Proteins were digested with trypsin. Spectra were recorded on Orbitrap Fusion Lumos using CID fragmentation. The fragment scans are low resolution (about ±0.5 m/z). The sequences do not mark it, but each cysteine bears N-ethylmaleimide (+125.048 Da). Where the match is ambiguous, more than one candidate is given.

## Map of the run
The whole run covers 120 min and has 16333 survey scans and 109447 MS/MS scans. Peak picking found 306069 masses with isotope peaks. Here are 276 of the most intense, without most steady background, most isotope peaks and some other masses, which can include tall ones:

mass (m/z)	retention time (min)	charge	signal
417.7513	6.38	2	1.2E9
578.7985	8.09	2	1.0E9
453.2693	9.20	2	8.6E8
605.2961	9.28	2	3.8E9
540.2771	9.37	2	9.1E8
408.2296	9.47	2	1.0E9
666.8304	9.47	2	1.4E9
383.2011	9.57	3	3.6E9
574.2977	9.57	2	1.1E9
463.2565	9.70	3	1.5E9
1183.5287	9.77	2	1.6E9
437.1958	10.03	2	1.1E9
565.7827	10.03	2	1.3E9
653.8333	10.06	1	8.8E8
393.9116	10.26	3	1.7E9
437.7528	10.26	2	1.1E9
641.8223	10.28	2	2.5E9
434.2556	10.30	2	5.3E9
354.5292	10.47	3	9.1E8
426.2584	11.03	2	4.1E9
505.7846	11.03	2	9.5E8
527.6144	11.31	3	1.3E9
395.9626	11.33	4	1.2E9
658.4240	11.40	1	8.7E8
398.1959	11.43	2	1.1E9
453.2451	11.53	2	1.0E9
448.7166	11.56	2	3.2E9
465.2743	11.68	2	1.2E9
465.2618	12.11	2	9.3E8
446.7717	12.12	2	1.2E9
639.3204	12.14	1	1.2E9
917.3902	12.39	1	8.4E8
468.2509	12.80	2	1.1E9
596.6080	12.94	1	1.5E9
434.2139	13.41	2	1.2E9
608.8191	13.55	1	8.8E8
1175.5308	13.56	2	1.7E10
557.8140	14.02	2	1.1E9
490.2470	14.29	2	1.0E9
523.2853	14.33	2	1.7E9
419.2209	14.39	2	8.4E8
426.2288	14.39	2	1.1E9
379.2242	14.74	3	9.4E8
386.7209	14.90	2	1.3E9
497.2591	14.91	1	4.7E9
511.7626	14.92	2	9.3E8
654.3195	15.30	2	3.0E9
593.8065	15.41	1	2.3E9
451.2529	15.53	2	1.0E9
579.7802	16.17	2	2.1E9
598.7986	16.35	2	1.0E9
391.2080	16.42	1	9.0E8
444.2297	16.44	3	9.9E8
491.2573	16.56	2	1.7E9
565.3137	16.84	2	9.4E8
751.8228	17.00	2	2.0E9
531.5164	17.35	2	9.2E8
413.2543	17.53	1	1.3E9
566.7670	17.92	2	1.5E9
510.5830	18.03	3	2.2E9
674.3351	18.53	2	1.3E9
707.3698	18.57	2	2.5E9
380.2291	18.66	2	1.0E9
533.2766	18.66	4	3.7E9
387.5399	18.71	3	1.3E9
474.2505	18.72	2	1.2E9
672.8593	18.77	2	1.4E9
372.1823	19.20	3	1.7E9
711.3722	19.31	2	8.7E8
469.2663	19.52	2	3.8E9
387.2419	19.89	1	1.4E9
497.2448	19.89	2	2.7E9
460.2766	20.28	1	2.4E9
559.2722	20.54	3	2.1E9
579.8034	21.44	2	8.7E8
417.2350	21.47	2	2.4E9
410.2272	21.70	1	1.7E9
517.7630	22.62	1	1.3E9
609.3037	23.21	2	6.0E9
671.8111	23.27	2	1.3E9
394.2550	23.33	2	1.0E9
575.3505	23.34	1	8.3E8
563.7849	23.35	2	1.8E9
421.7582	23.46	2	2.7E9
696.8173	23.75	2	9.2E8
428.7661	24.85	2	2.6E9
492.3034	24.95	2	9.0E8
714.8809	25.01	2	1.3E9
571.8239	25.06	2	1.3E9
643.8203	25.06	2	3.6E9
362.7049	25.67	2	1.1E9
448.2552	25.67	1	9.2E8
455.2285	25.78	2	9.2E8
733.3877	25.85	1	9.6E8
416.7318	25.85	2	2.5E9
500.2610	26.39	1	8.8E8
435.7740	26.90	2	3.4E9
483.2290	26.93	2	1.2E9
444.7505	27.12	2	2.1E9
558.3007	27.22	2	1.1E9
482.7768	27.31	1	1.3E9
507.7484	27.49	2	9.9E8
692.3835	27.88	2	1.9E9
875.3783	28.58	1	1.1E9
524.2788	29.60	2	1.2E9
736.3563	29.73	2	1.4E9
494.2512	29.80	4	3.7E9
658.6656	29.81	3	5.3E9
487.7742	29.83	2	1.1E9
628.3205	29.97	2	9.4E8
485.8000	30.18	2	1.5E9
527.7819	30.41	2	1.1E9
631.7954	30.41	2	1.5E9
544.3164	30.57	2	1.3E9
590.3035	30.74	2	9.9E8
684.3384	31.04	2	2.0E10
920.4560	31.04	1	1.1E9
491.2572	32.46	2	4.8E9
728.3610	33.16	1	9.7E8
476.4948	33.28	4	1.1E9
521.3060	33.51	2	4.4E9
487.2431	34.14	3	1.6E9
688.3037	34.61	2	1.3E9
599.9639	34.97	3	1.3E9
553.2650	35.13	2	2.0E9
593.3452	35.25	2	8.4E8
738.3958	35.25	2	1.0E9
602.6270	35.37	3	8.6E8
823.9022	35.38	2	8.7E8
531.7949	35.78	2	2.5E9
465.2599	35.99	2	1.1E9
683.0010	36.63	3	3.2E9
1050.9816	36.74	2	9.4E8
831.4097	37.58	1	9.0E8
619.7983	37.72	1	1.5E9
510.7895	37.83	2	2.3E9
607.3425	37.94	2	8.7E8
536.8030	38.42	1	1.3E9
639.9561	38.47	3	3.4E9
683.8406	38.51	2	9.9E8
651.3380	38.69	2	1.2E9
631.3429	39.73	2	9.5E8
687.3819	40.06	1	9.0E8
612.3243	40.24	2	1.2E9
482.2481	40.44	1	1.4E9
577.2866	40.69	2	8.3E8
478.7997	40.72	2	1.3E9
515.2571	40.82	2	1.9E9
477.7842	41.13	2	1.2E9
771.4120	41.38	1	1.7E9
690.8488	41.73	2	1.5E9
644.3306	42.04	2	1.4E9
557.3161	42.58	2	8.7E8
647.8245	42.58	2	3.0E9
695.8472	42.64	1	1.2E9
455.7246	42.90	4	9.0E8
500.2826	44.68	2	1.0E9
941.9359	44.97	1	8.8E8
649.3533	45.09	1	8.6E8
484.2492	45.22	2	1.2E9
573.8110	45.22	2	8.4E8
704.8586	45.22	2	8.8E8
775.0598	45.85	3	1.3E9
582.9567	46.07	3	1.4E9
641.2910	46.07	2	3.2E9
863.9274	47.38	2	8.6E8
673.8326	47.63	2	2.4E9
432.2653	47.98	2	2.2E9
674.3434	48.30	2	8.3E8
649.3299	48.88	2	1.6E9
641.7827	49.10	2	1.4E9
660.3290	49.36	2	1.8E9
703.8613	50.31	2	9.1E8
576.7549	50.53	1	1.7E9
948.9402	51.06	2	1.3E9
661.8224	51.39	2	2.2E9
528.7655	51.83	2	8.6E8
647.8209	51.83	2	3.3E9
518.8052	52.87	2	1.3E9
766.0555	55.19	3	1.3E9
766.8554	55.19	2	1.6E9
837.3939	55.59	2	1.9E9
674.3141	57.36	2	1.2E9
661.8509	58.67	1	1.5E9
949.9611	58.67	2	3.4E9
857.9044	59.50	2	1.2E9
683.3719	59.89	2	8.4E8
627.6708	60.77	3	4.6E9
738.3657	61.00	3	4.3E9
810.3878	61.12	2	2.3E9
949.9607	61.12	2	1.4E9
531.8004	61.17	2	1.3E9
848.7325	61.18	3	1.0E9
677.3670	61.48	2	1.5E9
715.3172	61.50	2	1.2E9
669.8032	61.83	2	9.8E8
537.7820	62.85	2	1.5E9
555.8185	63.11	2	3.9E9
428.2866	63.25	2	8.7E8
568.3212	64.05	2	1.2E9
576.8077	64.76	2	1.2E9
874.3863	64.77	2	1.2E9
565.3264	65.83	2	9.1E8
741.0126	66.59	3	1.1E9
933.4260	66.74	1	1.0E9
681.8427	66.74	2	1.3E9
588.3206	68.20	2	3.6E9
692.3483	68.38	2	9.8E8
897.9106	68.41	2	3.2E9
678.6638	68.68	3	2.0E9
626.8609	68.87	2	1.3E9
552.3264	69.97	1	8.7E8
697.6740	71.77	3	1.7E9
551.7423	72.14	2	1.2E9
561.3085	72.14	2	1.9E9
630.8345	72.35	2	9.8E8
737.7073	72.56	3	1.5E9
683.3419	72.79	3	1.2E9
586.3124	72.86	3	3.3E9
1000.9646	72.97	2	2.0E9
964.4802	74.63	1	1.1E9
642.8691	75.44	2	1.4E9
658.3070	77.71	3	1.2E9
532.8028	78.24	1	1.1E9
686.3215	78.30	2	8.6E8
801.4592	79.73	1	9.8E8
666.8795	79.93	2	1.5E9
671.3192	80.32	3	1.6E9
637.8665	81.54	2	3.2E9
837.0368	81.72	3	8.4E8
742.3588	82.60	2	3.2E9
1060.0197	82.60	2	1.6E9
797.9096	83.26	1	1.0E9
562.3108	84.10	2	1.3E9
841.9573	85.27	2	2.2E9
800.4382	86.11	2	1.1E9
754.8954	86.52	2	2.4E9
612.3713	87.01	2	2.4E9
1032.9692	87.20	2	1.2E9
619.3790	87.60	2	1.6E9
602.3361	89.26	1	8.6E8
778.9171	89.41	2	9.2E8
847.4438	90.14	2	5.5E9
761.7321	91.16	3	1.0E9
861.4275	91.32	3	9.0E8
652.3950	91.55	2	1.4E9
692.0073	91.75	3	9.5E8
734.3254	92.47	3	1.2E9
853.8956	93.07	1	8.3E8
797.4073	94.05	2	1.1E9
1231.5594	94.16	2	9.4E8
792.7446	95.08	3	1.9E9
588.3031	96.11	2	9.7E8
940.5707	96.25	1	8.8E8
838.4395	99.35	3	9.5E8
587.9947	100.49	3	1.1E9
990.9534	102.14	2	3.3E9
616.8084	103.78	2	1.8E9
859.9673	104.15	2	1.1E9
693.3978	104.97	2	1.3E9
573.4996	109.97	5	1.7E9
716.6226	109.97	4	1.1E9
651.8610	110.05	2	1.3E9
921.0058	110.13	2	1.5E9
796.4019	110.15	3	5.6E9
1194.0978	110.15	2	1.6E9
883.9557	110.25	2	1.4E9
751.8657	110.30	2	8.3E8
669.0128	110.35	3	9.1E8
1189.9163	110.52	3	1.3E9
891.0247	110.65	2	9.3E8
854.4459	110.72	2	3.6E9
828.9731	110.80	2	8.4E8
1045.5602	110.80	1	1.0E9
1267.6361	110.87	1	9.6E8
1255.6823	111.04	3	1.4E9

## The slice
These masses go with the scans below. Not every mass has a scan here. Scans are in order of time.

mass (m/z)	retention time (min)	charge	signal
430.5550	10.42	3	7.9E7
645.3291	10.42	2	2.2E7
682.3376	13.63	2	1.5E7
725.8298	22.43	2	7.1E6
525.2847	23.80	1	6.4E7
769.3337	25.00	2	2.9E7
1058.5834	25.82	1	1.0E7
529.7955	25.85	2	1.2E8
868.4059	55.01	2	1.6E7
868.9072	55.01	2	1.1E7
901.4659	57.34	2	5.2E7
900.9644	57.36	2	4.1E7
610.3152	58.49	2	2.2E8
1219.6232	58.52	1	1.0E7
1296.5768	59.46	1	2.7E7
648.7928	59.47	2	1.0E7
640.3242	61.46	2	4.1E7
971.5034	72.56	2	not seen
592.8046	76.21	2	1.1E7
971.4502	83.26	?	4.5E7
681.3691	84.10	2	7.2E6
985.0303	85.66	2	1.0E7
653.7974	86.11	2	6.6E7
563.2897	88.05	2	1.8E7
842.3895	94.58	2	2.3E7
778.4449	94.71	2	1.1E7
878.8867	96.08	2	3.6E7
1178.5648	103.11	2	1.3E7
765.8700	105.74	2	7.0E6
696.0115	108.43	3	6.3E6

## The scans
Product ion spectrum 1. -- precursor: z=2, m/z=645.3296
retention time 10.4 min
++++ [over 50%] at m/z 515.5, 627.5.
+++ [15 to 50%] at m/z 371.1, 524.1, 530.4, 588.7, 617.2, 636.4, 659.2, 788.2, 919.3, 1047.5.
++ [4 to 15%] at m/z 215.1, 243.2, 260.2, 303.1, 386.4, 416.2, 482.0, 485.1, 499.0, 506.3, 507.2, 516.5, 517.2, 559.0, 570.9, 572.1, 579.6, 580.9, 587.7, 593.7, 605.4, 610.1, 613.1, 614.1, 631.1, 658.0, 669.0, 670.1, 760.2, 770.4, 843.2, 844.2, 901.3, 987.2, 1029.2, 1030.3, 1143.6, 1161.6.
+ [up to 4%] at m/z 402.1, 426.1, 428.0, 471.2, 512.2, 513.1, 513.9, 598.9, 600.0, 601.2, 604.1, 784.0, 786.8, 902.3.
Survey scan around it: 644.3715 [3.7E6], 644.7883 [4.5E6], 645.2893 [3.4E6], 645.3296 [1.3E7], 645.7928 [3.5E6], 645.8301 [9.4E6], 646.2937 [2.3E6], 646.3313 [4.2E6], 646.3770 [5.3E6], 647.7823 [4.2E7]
Peaks accounted for:
  303.1 y2 +RK
  416.2 y3 +I
  530.4 y4 +N
  659.2 y5 +E
  788.2 y6 +E
  919.3 y7 +M
  1047.5 y8 +Q
  524.1 y8^2
  588.7 y9^2 +E
  243.2 b2 +LE
  371.1 b3 +Q
  631.1 b5 +ME
  760.2 b6 +E
  1143.6 b9 +NIR
  512.2 y4-H2O
  770.4 y6-H2O
  901.3 y7-H2O
  515.5 y8-H2O^2
  485.1 b4-NH3
  613.1 b5-H2O
  215.1 a2
  636.4 p-H2O^2
Assignment: LEQMEENIRK [secure, 99%]

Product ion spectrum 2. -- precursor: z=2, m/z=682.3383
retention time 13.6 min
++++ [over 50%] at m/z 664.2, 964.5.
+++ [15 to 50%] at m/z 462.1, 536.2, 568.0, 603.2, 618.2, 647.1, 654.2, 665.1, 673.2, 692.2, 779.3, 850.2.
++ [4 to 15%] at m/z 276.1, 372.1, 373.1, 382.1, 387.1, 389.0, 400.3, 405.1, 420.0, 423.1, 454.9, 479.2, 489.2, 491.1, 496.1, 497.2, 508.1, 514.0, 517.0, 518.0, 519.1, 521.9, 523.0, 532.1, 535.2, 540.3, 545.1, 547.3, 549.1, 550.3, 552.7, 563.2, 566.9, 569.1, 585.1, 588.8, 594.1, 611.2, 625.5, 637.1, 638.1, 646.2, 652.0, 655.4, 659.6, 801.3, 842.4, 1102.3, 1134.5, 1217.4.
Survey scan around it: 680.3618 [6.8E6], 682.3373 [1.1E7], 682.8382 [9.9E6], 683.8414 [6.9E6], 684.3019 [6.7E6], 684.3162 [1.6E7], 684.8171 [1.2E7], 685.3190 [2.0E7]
Peaks accounted for:
  276.1 y2 +EK
  462.1 y4 +SV
  563.2 y5 +T
  692.2 y6 +E
  779.3 y7 +S
  850.2 y8 +A
  964.5 y9 +N
  1134.5 y11 +GL
  603.2 y12^2 +A
  514.0 b6
  585.1 b7 +A
  801.3 b9 +SE
  1217.4 b13
  545.1 y5-H2O
  594.1 y12-H2O^2
  382.1 b5-H2O
  496.1 b6-H2O
  654.2 b8-H2O
  372.1 a5
  568.0 b7-NH3 or y11^2
  673.2 p-H2O^2
Assignment: ASAGLNASETSVEK [secure, 99%]

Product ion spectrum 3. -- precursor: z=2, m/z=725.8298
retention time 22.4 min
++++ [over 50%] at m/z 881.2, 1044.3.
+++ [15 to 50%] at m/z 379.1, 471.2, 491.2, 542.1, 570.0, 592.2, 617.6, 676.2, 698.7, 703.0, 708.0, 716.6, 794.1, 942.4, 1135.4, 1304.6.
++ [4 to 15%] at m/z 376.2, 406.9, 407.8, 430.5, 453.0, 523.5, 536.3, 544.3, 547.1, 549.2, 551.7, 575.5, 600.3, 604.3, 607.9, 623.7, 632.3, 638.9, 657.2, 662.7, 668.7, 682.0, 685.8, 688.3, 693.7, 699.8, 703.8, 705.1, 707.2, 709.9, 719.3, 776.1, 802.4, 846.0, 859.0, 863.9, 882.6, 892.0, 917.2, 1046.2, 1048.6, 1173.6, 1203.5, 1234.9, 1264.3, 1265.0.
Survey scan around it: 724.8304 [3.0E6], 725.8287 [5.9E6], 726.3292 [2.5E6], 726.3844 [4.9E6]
Peaks accounted for: none
Assignment: none found

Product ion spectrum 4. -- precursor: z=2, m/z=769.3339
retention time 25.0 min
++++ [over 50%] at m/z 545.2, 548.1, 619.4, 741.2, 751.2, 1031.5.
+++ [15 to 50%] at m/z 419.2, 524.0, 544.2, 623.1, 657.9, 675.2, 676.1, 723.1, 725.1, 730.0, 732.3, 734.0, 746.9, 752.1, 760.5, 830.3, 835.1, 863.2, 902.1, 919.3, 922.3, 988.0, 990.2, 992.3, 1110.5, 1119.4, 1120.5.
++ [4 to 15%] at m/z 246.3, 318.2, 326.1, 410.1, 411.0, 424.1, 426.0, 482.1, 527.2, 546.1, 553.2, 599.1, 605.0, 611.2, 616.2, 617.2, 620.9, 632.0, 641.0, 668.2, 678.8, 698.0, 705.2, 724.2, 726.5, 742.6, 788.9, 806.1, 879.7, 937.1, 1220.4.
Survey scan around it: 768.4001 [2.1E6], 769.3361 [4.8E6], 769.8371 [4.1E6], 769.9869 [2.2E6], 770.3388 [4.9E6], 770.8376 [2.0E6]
Peaks accounted for:
  318.2 y3 +GNK
  419.2 y4 +T
  548.1 y5 +E
  619.4 y6 +A
  732.3 y7 +L
  863.2 y8 +M
  992.3 y9 +E
  741.2 y13^2
  675.2 b6
  806.1 b7 +M
  919.3 b8 +L
  990.2 b9 +A
  1119.4 b10 +E
  1220.4 b11 +T
  760.5 p-H2O^2
Assignment: GDMNQEMLAETGNK [secure, 99%]

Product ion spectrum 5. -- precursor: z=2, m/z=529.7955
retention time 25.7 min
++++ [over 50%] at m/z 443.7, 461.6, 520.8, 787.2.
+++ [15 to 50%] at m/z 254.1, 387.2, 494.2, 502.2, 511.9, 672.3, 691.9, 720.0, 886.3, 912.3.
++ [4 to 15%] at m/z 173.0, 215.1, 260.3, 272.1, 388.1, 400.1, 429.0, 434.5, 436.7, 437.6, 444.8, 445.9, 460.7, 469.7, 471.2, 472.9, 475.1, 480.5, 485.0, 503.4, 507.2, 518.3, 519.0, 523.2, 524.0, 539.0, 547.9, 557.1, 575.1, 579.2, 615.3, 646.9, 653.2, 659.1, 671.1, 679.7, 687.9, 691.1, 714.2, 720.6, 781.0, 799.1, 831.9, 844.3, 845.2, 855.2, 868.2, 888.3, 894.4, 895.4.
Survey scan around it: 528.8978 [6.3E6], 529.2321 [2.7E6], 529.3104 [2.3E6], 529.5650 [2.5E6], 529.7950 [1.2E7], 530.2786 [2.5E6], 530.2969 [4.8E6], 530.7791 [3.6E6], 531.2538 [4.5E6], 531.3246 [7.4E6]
Peaks accounted for:
  260.3 y2 +LK
  502.2 y4 +NQ
  615.3 y5 +L
  672.3 y6 +G
  787.2 y7 +D
  886.3 y8 +V
  443.7 y8^2
  494.2 y9^2 +T
  173.0 b2 +AT
  272.1 b3 +V
  387.2 b4 +D
  557.1 b6 +GL
  912.3 b9 +NQL
  254.1 b3-H2O
  539.0 b6-H2O
  653.2 b7-H2O
  894.4 b9-H2O
  520.8 p-H2O^2
Assignment: ATVDGLNQLK [secure, 99%]

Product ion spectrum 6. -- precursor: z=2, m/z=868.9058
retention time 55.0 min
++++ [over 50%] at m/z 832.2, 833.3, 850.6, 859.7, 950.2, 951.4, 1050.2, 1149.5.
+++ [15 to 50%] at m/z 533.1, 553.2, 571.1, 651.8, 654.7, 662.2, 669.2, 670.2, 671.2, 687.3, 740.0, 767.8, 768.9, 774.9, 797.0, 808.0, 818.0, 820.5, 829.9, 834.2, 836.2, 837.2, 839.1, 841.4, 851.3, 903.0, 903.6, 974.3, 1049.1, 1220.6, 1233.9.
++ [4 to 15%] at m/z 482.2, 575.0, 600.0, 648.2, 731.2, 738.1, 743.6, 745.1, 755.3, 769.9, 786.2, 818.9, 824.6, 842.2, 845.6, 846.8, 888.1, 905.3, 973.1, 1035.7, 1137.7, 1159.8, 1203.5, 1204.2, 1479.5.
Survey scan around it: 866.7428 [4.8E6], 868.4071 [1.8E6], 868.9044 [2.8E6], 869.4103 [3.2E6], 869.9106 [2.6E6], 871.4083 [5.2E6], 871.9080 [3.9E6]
Peaks accounted for:
  648.2 y5
  836.2 y7 +GM
  951.4 y8 +N[Deamidated]
  1149.5 y10 +VV
  1220.6 y11 +A
  1479.5 y14 +TGT
  687.3 b7
  1203.5 y11-NH3
  669.2 b7-H2O
  859.7 p-H2O^2
Assignment: QETGTAVVN[Deamidated]GMDWTAR [favoured, 65%]; alternatively something else [outside chance, 35%]

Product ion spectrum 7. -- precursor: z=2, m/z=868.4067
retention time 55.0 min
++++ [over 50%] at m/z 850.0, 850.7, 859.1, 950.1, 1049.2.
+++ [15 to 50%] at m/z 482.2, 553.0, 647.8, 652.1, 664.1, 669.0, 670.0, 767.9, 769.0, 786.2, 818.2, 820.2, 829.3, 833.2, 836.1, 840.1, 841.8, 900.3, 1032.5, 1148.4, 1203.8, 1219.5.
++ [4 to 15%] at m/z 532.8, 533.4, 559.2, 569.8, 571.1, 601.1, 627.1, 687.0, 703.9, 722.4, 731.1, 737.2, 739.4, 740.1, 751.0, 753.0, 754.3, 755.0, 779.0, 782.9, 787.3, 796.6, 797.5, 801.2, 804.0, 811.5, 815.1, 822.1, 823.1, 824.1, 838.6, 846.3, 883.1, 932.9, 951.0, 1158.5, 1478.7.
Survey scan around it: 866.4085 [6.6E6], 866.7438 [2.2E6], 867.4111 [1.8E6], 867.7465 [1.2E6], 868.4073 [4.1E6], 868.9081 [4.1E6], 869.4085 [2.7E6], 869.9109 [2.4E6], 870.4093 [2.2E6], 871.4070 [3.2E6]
Peaks accounted for:
  779.0 y6
  836.1 y7 +G
  950.1 y8 +N
  1049.2 y9 +V
  1148.4 y10 +V
  1219.5 y11 +A
  1478.7 y14 +TGT
  687.0 b7
  786.2 b8 +V
  900.3 b9 +N
  818.2 y7-H2O
  571.1 b6-NH3
  670.0 b7-NH3
  859.1 p-H2O^2
  787.3 b8 iso1
  951.0 y8 iso1
Assignment: QETGTAVVNGMDWTAR [secure, 99%]

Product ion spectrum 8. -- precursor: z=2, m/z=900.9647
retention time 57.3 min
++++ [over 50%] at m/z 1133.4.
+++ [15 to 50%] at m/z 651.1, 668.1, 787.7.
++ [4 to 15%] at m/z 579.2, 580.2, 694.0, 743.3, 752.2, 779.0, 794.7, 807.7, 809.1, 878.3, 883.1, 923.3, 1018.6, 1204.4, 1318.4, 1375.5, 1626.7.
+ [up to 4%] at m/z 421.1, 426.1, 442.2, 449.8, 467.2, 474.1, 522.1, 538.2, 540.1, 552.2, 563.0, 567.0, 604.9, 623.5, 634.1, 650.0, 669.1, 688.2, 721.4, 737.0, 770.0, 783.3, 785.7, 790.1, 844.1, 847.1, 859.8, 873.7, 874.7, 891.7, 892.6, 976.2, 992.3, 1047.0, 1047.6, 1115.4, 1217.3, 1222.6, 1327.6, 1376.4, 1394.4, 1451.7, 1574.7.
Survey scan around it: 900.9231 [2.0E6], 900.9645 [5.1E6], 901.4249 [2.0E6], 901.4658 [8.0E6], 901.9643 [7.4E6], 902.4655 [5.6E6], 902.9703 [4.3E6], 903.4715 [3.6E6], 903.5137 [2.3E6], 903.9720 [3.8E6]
Peaks accounted for:
  421.1 y3 +FVR
  522.1 y4 +T
  809.1 y7 +DDG
  923.3 y8 +N
  1133.4 y10 +PL
  1204.4 y11 +A
  1318.4 y12 +N
  1375.5 y13 +G
  688.2 y13^2
  752.2 y14^2 +Q
  1574.7 y15 +A
  787.7 y15^2
  426.1 b4
  668.1 b7 +GNA
  878.3 b9 +PL
  992.3 b10 +N
  1222.6 b12 +DD
  1626.7 b16
  1115.4 y10-H2O
  650.0 b7-H2O
  651.1 b7-NH3
  891.7 p-H2O^2
  669.1 b7 iso1
  1376.4 y13 iso1
Assignment: IIAQGNAPLNDDGTFVR [secure, 99%]

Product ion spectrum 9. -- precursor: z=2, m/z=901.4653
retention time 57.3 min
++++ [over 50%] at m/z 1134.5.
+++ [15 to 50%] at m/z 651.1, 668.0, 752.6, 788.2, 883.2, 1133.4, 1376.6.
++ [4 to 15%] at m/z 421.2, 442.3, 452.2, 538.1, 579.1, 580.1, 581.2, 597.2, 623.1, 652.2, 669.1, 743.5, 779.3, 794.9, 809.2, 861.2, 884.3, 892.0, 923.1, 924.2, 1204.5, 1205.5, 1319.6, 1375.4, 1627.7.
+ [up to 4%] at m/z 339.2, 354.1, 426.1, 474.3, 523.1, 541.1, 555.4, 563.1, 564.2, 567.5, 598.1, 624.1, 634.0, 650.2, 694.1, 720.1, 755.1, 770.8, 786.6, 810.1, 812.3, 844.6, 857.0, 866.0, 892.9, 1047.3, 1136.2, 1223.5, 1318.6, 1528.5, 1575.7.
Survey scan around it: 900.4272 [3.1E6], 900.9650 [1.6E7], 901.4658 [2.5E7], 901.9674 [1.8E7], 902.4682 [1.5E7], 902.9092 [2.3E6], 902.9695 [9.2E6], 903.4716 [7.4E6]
Peaks accounted for:
  421.2 y3 +FVR
  694.1 y6 +DGT
  809.2 y7 +D
  924.2 y8 +N[Deamidated]
  1134.5 y10 +PL
  1205.5 y11 +A
  1319.6 y12 +N
  1376.6 y13 +G
  752.6 y14^2 +Q
  1575.7 y15 +A
  788.2 y15^2
  426.1 b4
  597.2 b6 +GN
  668.0 b7 +A
  1223.5 b12
  1528.5 b15 +GTF
  1627.7 b16 +V
  779.3 y15-H2O^2
  580.1 b6-NH3
  650.2 b7-H2O
  651.1 b7-NH3
  861.2 b9-NH3
  581.2 b6-NH3 iso1
  652.2 b7-NH3 iso1
  810.1 y7 iso1
Assignment: IIAQGNAPLN[Deamidated]DDGTFVR [uncertain, 40%]; alternatively IIAQGN[Deamidated]APLNDDGTFVR [outside chance, 35%]; alternatively IIAQGNAPLNDDGTFVR picked at isotope +1 [outside chance, 10%]
Either deamidation, or the instrument picked a heavier isotope.

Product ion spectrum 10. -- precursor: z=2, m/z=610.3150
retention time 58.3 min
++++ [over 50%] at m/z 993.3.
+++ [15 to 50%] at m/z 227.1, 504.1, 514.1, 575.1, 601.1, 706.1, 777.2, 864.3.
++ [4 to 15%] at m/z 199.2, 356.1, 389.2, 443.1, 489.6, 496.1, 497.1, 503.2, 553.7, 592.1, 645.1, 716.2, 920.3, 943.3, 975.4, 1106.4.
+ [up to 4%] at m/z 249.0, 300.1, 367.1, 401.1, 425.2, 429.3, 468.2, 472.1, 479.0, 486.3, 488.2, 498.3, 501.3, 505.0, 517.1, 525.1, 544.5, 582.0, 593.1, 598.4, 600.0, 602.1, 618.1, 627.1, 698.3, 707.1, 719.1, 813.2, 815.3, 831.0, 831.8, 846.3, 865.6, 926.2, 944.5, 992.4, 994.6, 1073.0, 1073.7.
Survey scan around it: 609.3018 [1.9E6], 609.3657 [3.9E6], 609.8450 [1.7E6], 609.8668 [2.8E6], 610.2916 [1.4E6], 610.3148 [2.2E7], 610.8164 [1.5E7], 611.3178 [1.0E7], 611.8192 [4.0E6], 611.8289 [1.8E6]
Peaks accounted for:
  504.1 y4
  575.1 y5 +A
  706.1 y6 +M
  777.2 y7 +A
  864.3 y8 +S
  993.3 y9 +E
  1106.4 y10 +L
  553.7 y10^2
  227.1 b2 +LL
  356.1 b3 +E
  443.1 b4 +S
  514.1 b5 +A
  645.1 b6 +M
  716.2 b7 +A
  846.3 y8-H2O
  975.4 y9-H2O
  425.2 b4-H2O
  496.1 b5-H2O
  627.1 b6-H2O
  698.3 b7-H2O
  813.2 b8-H2O
  926.2 b9-H2O
  199.2 a2
  601.1 p-H2O^2
  505.0 y4 iso1
  707.1 y6 iso1
Assignment: LLESAMADLEK [secure, 99%]

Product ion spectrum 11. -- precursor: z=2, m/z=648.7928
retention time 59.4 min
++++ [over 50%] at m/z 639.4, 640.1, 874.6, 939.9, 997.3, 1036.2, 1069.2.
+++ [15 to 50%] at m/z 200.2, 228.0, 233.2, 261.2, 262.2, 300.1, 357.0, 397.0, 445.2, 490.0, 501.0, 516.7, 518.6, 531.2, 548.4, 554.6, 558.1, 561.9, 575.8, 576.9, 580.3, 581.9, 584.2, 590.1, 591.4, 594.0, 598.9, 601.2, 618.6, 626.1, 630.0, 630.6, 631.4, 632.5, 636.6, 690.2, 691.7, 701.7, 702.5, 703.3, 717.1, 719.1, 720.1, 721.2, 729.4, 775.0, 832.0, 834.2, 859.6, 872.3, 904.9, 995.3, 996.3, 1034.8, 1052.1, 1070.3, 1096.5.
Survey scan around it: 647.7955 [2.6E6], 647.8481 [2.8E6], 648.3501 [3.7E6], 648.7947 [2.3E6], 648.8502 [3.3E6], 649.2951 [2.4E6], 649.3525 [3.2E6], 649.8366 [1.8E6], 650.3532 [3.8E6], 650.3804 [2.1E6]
Peaks accounted for:
  490.0 y3 +CDK
  576.9 y4 +S
  690.2 y5 +L
  939.9 y7 +SY
  1069.2 y8 +E
  228.0 b2 +NL
  357.0 b3 +E
  590.1 b5-NH3
  639.4 p-H2O^2
  1070.3 y8 iso1
Assignment: NLESYLSCDK [secure, 99%]

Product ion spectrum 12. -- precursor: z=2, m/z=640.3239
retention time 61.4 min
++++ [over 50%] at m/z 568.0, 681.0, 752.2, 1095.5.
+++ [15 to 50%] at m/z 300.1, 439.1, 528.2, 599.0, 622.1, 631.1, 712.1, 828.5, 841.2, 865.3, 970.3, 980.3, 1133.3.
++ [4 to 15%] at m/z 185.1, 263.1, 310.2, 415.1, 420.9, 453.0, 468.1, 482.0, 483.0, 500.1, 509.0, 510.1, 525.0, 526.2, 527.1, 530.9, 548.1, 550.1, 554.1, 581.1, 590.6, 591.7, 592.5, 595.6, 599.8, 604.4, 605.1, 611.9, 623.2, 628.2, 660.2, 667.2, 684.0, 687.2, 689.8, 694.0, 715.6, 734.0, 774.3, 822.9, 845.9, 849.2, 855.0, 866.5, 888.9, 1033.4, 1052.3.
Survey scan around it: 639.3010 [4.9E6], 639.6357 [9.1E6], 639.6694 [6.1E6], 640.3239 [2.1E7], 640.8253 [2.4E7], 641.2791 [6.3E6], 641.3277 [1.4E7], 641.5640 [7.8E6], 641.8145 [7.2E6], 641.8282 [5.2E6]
Peaks accounted for:
  310.2 y2 +YK
  439.1 y3 +E
  568.0 y4 +E
  681.0 y5 +L
  752.2 y6 +A
  865.3 y7 +L
  980.3 y8 +D
  1095.5 y9 +D
  548.1 y9^2
  185.1 b2 +AL
  300.1 b3 +D
  415.1 b4 +D
  528.2 b5 +L
  599.0 b6 +A
  712.1 b7 +L
  841.2 b8 +E
  970.3 b9 +E
  1133.3 b10 +Y
  550.1 y4-H2O
  510.1 b5-H2O
  581.1 b6-H2O
  500.1 a5
  631.1 p-H2O^2
Assignment: ALDDLALEEYK [secure, 99%]

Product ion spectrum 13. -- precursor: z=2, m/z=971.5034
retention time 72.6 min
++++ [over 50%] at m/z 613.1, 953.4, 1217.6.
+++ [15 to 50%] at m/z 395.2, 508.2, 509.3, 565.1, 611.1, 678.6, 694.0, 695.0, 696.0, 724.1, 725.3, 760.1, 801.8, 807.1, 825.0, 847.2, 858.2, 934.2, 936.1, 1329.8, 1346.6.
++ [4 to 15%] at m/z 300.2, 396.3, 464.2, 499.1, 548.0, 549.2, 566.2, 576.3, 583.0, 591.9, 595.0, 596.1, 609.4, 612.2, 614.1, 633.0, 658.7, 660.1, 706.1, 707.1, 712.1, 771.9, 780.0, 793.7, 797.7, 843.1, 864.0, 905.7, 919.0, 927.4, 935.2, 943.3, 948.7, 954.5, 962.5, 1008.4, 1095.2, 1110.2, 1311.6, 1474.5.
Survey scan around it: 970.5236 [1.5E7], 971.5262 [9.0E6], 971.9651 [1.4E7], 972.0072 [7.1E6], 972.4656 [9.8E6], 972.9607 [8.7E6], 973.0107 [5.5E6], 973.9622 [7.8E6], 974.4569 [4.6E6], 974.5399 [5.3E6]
Peaks accounted for:
  613.1 y6
  760.1 y7 +F
  847.2 y8 +S
  934.2 y9 +S
  1217.6 y12 +PDA
  609.4 y12^2
  1346.6 y13 +E
  1474.5 y14 +Q
  801.8 y15^2 +Q
  858.2 y16^2 +I
  725.3 b6
  1008.4 b9 +PDA
  1329.8 b12 +SSF
  499.1 y5-NH3
  595.0 y6-H2O
  1311.6 b12-H2O
  596.1 b5 or y6-NH3
  962.5 p-H2O^2
  614.1 y6 iso1
  935.2 y9 iso1
Assignment: LLIQQEPDASSFPNGGIR [secure, 99%]

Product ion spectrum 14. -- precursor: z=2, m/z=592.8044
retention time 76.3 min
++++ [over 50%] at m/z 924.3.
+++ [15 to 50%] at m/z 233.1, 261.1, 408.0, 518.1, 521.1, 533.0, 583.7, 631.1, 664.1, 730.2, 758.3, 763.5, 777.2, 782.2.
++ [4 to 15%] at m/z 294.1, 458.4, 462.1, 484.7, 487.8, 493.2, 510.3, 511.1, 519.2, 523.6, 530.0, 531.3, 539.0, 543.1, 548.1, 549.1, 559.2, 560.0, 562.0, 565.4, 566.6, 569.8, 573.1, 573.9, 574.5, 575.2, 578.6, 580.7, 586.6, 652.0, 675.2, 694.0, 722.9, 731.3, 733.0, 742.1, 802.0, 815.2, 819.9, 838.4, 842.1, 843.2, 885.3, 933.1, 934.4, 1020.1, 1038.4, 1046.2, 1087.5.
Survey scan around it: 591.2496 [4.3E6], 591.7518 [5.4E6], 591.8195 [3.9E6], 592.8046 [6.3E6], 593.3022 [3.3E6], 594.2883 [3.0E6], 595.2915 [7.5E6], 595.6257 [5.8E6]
Peaks accounted for:
  462.1 y4
  533.0 y5 +A
  664.1 y6 +M
  777.2 y7 +I
  924.3 y8 +F
  1087.5 y9 +Y
  261.1 b2 +PY
  408.0 b3 +F
  521.1 b4 +I
  652.0 b5 +M
  838.4 b7 +AD
  1038.4 b9 +LS
  933.1 b8-H2O
  233.1 a2
  493.2 a4
  583.7 p-H2O^2
Assignment: PYFIMADLSK [secure, 99%]

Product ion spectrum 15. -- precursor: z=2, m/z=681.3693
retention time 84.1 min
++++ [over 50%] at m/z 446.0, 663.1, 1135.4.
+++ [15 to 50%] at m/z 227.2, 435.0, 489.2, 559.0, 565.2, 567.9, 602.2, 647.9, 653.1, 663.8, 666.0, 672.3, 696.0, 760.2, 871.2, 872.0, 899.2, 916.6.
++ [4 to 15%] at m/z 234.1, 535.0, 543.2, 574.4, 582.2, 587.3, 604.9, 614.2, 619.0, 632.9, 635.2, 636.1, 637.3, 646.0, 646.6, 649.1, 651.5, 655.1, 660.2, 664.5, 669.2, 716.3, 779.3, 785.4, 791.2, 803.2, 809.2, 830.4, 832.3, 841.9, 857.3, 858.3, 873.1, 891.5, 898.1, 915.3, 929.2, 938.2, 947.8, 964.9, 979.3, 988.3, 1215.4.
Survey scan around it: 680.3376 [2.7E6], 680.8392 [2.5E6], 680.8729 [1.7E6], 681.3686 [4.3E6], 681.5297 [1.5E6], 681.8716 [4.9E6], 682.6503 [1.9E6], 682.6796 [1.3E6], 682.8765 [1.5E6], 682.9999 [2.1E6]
Peaks accounted for:
  234.1 y2 +SK
  446.0 y4 +PD
  559.0 y5 +L
  646.0 y6 +S
  760.2 y7 +N
  988.3 y9 +DI
  1135.4 y10 +F
  227.2 b2 +II
  489.2 b4 +FD
  602.2 b5 +I
  716.3 b6 +N
  803.2 b7 +S
  916.6 b8 +L
  1215.4 b11 +PDS
  785.4 b7-H2O
  574.4 a5
  672.3 p-H2O^2
Assignment: IIFDINSLPDSK [secure, 99%]

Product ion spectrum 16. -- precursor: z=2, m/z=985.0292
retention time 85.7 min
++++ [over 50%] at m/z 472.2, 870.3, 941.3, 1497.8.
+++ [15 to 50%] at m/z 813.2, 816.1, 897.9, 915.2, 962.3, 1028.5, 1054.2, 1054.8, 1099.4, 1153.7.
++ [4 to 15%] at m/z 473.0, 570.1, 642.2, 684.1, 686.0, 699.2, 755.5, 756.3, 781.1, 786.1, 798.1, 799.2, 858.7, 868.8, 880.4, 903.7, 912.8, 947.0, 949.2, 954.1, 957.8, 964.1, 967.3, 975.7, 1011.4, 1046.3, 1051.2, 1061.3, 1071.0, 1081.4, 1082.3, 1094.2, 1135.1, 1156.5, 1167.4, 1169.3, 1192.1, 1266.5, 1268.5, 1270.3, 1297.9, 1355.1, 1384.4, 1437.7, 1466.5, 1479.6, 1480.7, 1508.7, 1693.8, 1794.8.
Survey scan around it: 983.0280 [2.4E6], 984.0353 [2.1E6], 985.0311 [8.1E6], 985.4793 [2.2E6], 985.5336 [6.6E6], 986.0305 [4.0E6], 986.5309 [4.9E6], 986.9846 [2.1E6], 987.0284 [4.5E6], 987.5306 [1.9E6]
Peaks accounted for:
  472.2 y4
  642.2 y6 +GI
  699.2 y7 +G
  756.3 y8 +G
  813.2 y9 +G
  870.3 y10 +G
  941.3 y11 +A
  1054.2 y12 +I
  1153.7 y13 +V
  1266.5 y14 +L
  1437.7 y16 +GN
  1508.7 y17 +A
  868.8 y19^2 +VE
  816.1 b8
  915.2 b9 +V
  1028.5 b10 +I
  1099.4 b11 +A
  1156.5 b12 +G
  1270.3 b14 +GG
  1384.4 b16 +GG
  1497.8 b17 +I
  1693.8 b19 +PV
  1794.8 b20 +T
  686.0 b7-NH3
  798.1 b8-H2O
  799.2 b8-NH3
  1011.4 b10-NH3
  1081.4 b11-H2O
  1479.6 b17-H2O
  975.7 p-H2O^2
  1480.7 b17-H2O iso1
Assignment: TMVEAGNLVIAGGGGGIPVTR [secure, 99%]

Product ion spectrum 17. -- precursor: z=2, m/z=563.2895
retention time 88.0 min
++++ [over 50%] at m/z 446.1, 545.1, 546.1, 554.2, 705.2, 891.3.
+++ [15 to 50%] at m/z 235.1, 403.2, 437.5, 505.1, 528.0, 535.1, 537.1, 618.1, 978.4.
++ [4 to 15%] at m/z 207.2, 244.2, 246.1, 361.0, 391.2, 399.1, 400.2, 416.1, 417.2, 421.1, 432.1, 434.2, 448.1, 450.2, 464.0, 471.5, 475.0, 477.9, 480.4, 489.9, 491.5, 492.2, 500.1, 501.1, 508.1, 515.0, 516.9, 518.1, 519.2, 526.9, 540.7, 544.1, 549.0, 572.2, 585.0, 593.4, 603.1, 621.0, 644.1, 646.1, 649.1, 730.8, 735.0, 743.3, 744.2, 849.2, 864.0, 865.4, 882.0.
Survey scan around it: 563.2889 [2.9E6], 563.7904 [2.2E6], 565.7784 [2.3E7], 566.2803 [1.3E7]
Peaks accounted for:
  244.2 y2 +PK
  391.2 y3 +F
  505.1 y4 +N
  618.1 y5 +I
  705.2 y6 +S
  891.3 y7 +W
  446.1 y7^2
  978.4 y8 +S
  235.1 b2 +FS
  421.1 b3 +W
  508.1 b4 +S
  621.0 b5 +I
  735.0 b6 +N
  403.2 b3-H2O
  603.1 b5-H2O
  865.4 b7-NH3
  207.2 a2
  489.9 y8^2 or b4-H2O
  554.2 p-H2O^2
Assignment: FSWSINFPK [secure, 99%]

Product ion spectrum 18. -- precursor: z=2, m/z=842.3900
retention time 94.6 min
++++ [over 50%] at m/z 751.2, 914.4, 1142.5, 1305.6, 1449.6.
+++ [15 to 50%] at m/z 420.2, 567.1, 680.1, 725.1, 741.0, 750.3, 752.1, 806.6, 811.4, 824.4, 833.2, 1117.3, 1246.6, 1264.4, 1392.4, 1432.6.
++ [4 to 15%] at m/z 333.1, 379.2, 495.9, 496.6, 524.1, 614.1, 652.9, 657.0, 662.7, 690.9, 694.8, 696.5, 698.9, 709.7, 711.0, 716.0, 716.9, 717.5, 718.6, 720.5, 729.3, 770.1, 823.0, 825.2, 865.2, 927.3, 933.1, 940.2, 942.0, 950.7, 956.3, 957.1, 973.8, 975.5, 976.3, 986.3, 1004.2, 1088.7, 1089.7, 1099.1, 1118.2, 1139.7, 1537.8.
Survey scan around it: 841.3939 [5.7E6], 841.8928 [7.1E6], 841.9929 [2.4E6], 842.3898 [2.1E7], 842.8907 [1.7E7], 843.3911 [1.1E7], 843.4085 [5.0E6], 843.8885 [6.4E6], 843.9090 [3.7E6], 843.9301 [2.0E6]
Peaks accounted for:
  333.1 y3 +VSK
  420.2 y4 +S
  567.1 y5 +F
  680.1 y6 +L
  751.2 y7 +A
  914.4 y8 +Y
  1142.5 y9 +C
  1305.6 y10 +Y
  1392.4 y11 +S
  1449.6 y12 +G
  379.2 b4
  770.1 b6 +YC
  933.1 b7 +Y
  1004.2 b8 +A
  1117.3 b9 +L
  1264.4 b10 +F
  524.1 b5-H2O
  986.3 b8-H2O
  1432.6 b12-H2O or y12-NH3
  833.2 p-H2O^2
  1118.2 b9 iso1
Assignment: AYGSYCYALFSVSK [secure, 99%]

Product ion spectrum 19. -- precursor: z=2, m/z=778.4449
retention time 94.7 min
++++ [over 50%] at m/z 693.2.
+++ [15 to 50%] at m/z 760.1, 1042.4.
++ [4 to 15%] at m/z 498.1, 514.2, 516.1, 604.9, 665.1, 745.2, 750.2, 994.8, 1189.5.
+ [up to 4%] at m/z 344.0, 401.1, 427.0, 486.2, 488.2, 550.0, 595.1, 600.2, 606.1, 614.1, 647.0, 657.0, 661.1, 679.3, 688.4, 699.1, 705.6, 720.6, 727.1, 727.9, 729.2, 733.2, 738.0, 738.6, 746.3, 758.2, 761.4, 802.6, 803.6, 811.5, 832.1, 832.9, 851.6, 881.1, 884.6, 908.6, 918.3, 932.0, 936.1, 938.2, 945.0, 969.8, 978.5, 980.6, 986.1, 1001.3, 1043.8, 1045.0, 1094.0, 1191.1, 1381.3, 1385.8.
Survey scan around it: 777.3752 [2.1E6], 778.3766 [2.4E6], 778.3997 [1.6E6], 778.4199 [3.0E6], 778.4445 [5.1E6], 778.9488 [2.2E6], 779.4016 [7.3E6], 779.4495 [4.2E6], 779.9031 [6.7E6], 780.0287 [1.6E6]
Peaks accounted for:
  688.4 y7
  1042.4 y11
  1189.5 y12 +F
  693.2 y14^2 +PV
  514.2 b5
  811.5 b8 +PIS
  486.2 a5
Assignment: GIPVFPISGVSGQGLK [probable, 90%]

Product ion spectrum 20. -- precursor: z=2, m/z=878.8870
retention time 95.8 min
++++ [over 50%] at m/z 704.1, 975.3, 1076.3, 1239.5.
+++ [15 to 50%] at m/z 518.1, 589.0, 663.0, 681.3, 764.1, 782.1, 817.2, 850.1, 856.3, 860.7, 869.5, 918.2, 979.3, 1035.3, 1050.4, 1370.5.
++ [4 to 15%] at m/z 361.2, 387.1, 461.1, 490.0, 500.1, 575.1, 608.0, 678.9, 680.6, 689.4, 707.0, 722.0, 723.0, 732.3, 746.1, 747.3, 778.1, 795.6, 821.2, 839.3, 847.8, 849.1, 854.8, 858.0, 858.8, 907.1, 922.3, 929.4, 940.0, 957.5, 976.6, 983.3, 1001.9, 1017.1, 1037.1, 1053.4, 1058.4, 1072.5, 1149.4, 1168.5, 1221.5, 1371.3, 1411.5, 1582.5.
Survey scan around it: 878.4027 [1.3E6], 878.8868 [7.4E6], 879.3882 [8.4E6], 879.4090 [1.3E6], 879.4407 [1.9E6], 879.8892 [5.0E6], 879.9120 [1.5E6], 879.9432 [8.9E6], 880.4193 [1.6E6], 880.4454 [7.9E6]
Peaks accounted for:
  361.2 y2 +WR
  589.0 y3 +C
  704.1 y4 +D
  817.2 y5 +L
  918.2 y6 +T
  975.3 y7 +G
  1076.3 y8 +T
  1239.5 y9 +Y
  1370.5 y10 +M
  850.1 y13^2 +TDI
  387.1 b4
  518.1 b5 +M
  681.3 b6 +Y
  782.1 b7 +T
  839.3 b8 +G
  940.0 b9 +T
  1053.4 b10 +L
  1168.5 b11 +D
  1582.5 b13 +CW
  957.5 y7-H2O
  1058.4 y8-H2O
  500.1 b5-H2O
  663.0 b6-H2O
  764.1 b7-H2O
  821.2 b8-H2O
  922.3 b9-H2O
  1035.3 b10-H2O
  490.0 a5
  869.5 p-H2O^2
  1371.3 y10 iso1
Assignment: GTDIMYTGTLDCWR [secure, 99%]

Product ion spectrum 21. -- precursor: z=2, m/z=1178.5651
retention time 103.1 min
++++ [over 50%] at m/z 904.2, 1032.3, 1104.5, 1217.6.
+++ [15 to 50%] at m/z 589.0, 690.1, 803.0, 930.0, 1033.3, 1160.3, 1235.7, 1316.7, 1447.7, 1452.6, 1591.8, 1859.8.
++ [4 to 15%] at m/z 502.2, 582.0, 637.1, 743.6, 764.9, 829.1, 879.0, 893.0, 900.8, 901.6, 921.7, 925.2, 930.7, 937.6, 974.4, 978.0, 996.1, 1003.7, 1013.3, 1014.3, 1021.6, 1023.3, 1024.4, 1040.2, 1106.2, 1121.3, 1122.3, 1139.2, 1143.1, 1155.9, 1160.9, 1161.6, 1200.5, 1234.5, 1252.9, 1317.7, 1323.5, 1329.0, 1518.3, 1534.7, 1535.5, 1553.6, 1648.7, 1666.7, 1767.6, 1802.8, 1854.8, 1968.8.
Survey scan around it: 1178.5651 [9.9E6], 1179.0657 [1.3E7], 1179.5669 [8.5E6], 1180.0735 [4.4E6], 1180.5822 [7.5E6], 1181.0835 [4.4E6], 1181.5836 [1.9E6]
Peaks accounted for:
  502.2 y4
  589.0 y5 +S
  690.1 y6 +T
  803.0 y7 +L
  904.2 y8 +T
  1104.5 y10 +AE
  1217.6 y11 +I
  1316.7 y12 +V
  1447.7 y13 +M
  1534.7 y14 +S
  1591.8 y15 +G
  1802.8 y17 +PN
  1859.8 y18 +G
  930.7 y18^2
  1003.7 y19^2 +F
  1032.3 y20^2 +G
  1040.2 b10
  1139.2 b11 +V
  1323.5 b13 +IA
  1452.6 b14 +E
  1553.6 b15 +T
  1666.7 b16 +L
  1767.6 b17 +T
  1854.8 b18 +S
  1968.8 b19 +N
  1200.5 y11-NH3
  893.0 y17-H2O^2
  1023.3 b10-NH3
  1121.3 b11-H2O
  1234.5 b12-H2O
  1648.7 b16-H2O
  1024.4 b10-NH3 iso1
  1122.3 b11-H2O iso1
  1317.7 y12 iso1
Assignment: YEGFGPNGSMVIAETLTSNVNR [secure, 99%]

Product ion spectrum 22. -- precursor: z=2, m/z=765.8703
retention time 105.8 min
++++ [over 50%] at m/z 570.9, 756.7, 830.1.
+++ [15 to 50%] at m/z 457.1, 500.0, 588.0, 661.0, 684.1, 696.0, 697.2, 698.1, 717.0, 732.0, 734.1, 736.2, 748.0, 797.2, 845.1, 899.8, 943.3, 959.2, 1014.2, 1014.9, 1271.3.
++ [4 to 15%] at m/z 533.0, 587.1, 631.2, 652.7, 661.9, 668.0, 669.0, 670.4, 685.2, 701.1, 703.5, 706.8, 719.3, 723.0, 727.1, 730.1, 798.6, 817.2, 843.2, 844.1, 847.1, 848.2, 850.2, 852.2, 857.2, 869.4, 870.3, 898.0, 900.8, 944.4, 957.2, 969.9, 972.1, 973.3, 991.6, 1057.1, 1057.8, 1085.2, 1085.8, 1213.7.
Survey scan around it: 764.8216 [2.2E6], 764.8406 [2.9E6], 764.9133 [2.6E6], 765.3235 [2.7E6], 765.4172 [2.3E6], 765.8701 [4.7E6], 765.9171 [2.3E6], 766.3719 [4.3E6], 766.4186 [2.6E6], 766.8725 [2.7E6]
Peaks accounted for:
  457.1 y3 +YFK
  717.0 y5 +EM
  830.1 y6 +L
  943.3 y7 +I
  1014.2 y8 +A
  1271.3 y11 +GEA
  701.1 b7
  500.0 b5-NH3
  684.1 b7-NH3
  797.2 b8-NH3
  570.9 b6-NH3 or y4-NH3
  588.0 y4 or b6
  756.7 p-H2O^2
  685.2 b7-NH3 iso1
  944.4 y7 iso1
Assignment: QMGEAAILEMYFK [secure, 99%]

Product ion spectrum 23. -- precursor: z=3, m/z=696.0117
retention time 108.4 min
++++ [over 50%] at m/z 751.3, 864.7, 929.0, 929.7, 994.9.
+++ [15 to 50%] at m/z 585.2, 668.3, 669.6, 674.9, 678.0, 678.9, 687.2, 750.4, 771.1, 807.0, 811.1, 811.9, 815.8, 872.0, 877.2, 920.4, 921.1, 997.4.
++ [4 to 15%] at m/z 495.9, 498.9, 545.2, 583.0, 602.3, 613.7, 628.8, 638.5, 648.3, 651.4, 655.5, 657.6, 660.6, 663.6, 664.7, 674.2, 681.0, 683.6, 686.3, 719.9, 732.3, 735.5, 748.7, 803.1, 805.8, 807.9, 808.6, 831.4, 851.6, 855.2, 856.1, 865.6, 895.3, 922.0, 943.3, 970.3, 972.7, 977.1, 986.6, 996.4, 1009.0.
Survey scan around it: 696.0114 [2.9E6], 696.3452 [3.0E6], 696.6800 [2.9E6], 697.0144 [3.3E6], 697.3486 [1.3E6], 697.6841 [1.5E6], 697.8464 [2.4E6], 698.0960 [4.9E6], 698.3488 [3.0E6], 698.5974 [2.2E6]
Peaks accounted for:
  674.2 y5
  997.4 y7 +WH
  751.3 y11^2
  864.7 y13^2 +NI
  929.7 y14^2 +E
  994.9 y15^2 +M
  585.2 b5
  495.9 b8^2 +YNQ
  638.5 b10^2 +VW
  545.2 y4 or b9^2
Assignment: PMENIYNQVWHEVLWK [secure, 99%]

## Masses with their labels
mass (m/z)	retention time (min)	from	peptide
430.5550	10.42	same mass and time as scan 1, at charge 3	LEQMEENIRK
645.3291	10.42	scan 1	LEQMEENIRK
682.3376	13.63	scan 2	ASAGLNASETSVEK
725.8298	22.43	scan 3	not assigned
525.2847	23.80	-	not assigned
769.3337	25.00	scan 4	GDMNQEMLAETGNK
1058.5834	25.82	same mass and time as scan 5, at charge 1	ATVDGLNQLK
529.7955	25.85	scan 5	ATVDGLNQLK
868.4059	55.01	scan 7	QETGTAVVNGMDWTAR
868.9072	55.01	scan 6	QETGTAVVN[Deamidated]GMDWTAR (uncertain)
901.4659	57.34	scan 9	IIAQGNAPLN[Deamidated]DDGTFVR (uncertain)
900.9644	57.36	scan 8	IIAQGNAPLNDDGTFVR
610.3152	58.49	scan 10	LLESAMADLEK
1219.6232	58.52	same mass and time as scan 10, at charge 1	LLESAMADLEK
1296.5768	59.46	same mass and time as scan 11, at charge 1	NLESYLSCDK
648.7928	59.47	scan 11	NLESYLSCDK
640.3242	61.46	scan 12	ALDDLALEEYK
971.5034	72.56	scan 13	LLIQQEPDASSFPNGGIR
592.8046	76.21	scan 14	PYFIMADLSK
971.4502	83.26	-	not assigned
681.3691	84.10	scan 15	IIFDINSLPDSK
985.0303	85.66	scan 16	TMVEAGNLVIAGGGGGIPVTR
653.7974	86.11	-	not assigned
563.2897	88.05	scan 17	FSWSINFPK
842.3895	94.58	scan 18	AYGSYCYALFSVSK
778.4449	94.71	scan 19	GIPVFPISGVSGQGLK
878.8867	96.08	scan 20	GTDIMYTGTLDCWR
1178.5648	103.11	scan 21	YEGFGPNGSMVIAETLTSNVNR
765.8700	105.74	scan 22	QMGEAAILEMYFK
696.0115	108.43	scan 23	PMENIYNQVWHEVLWK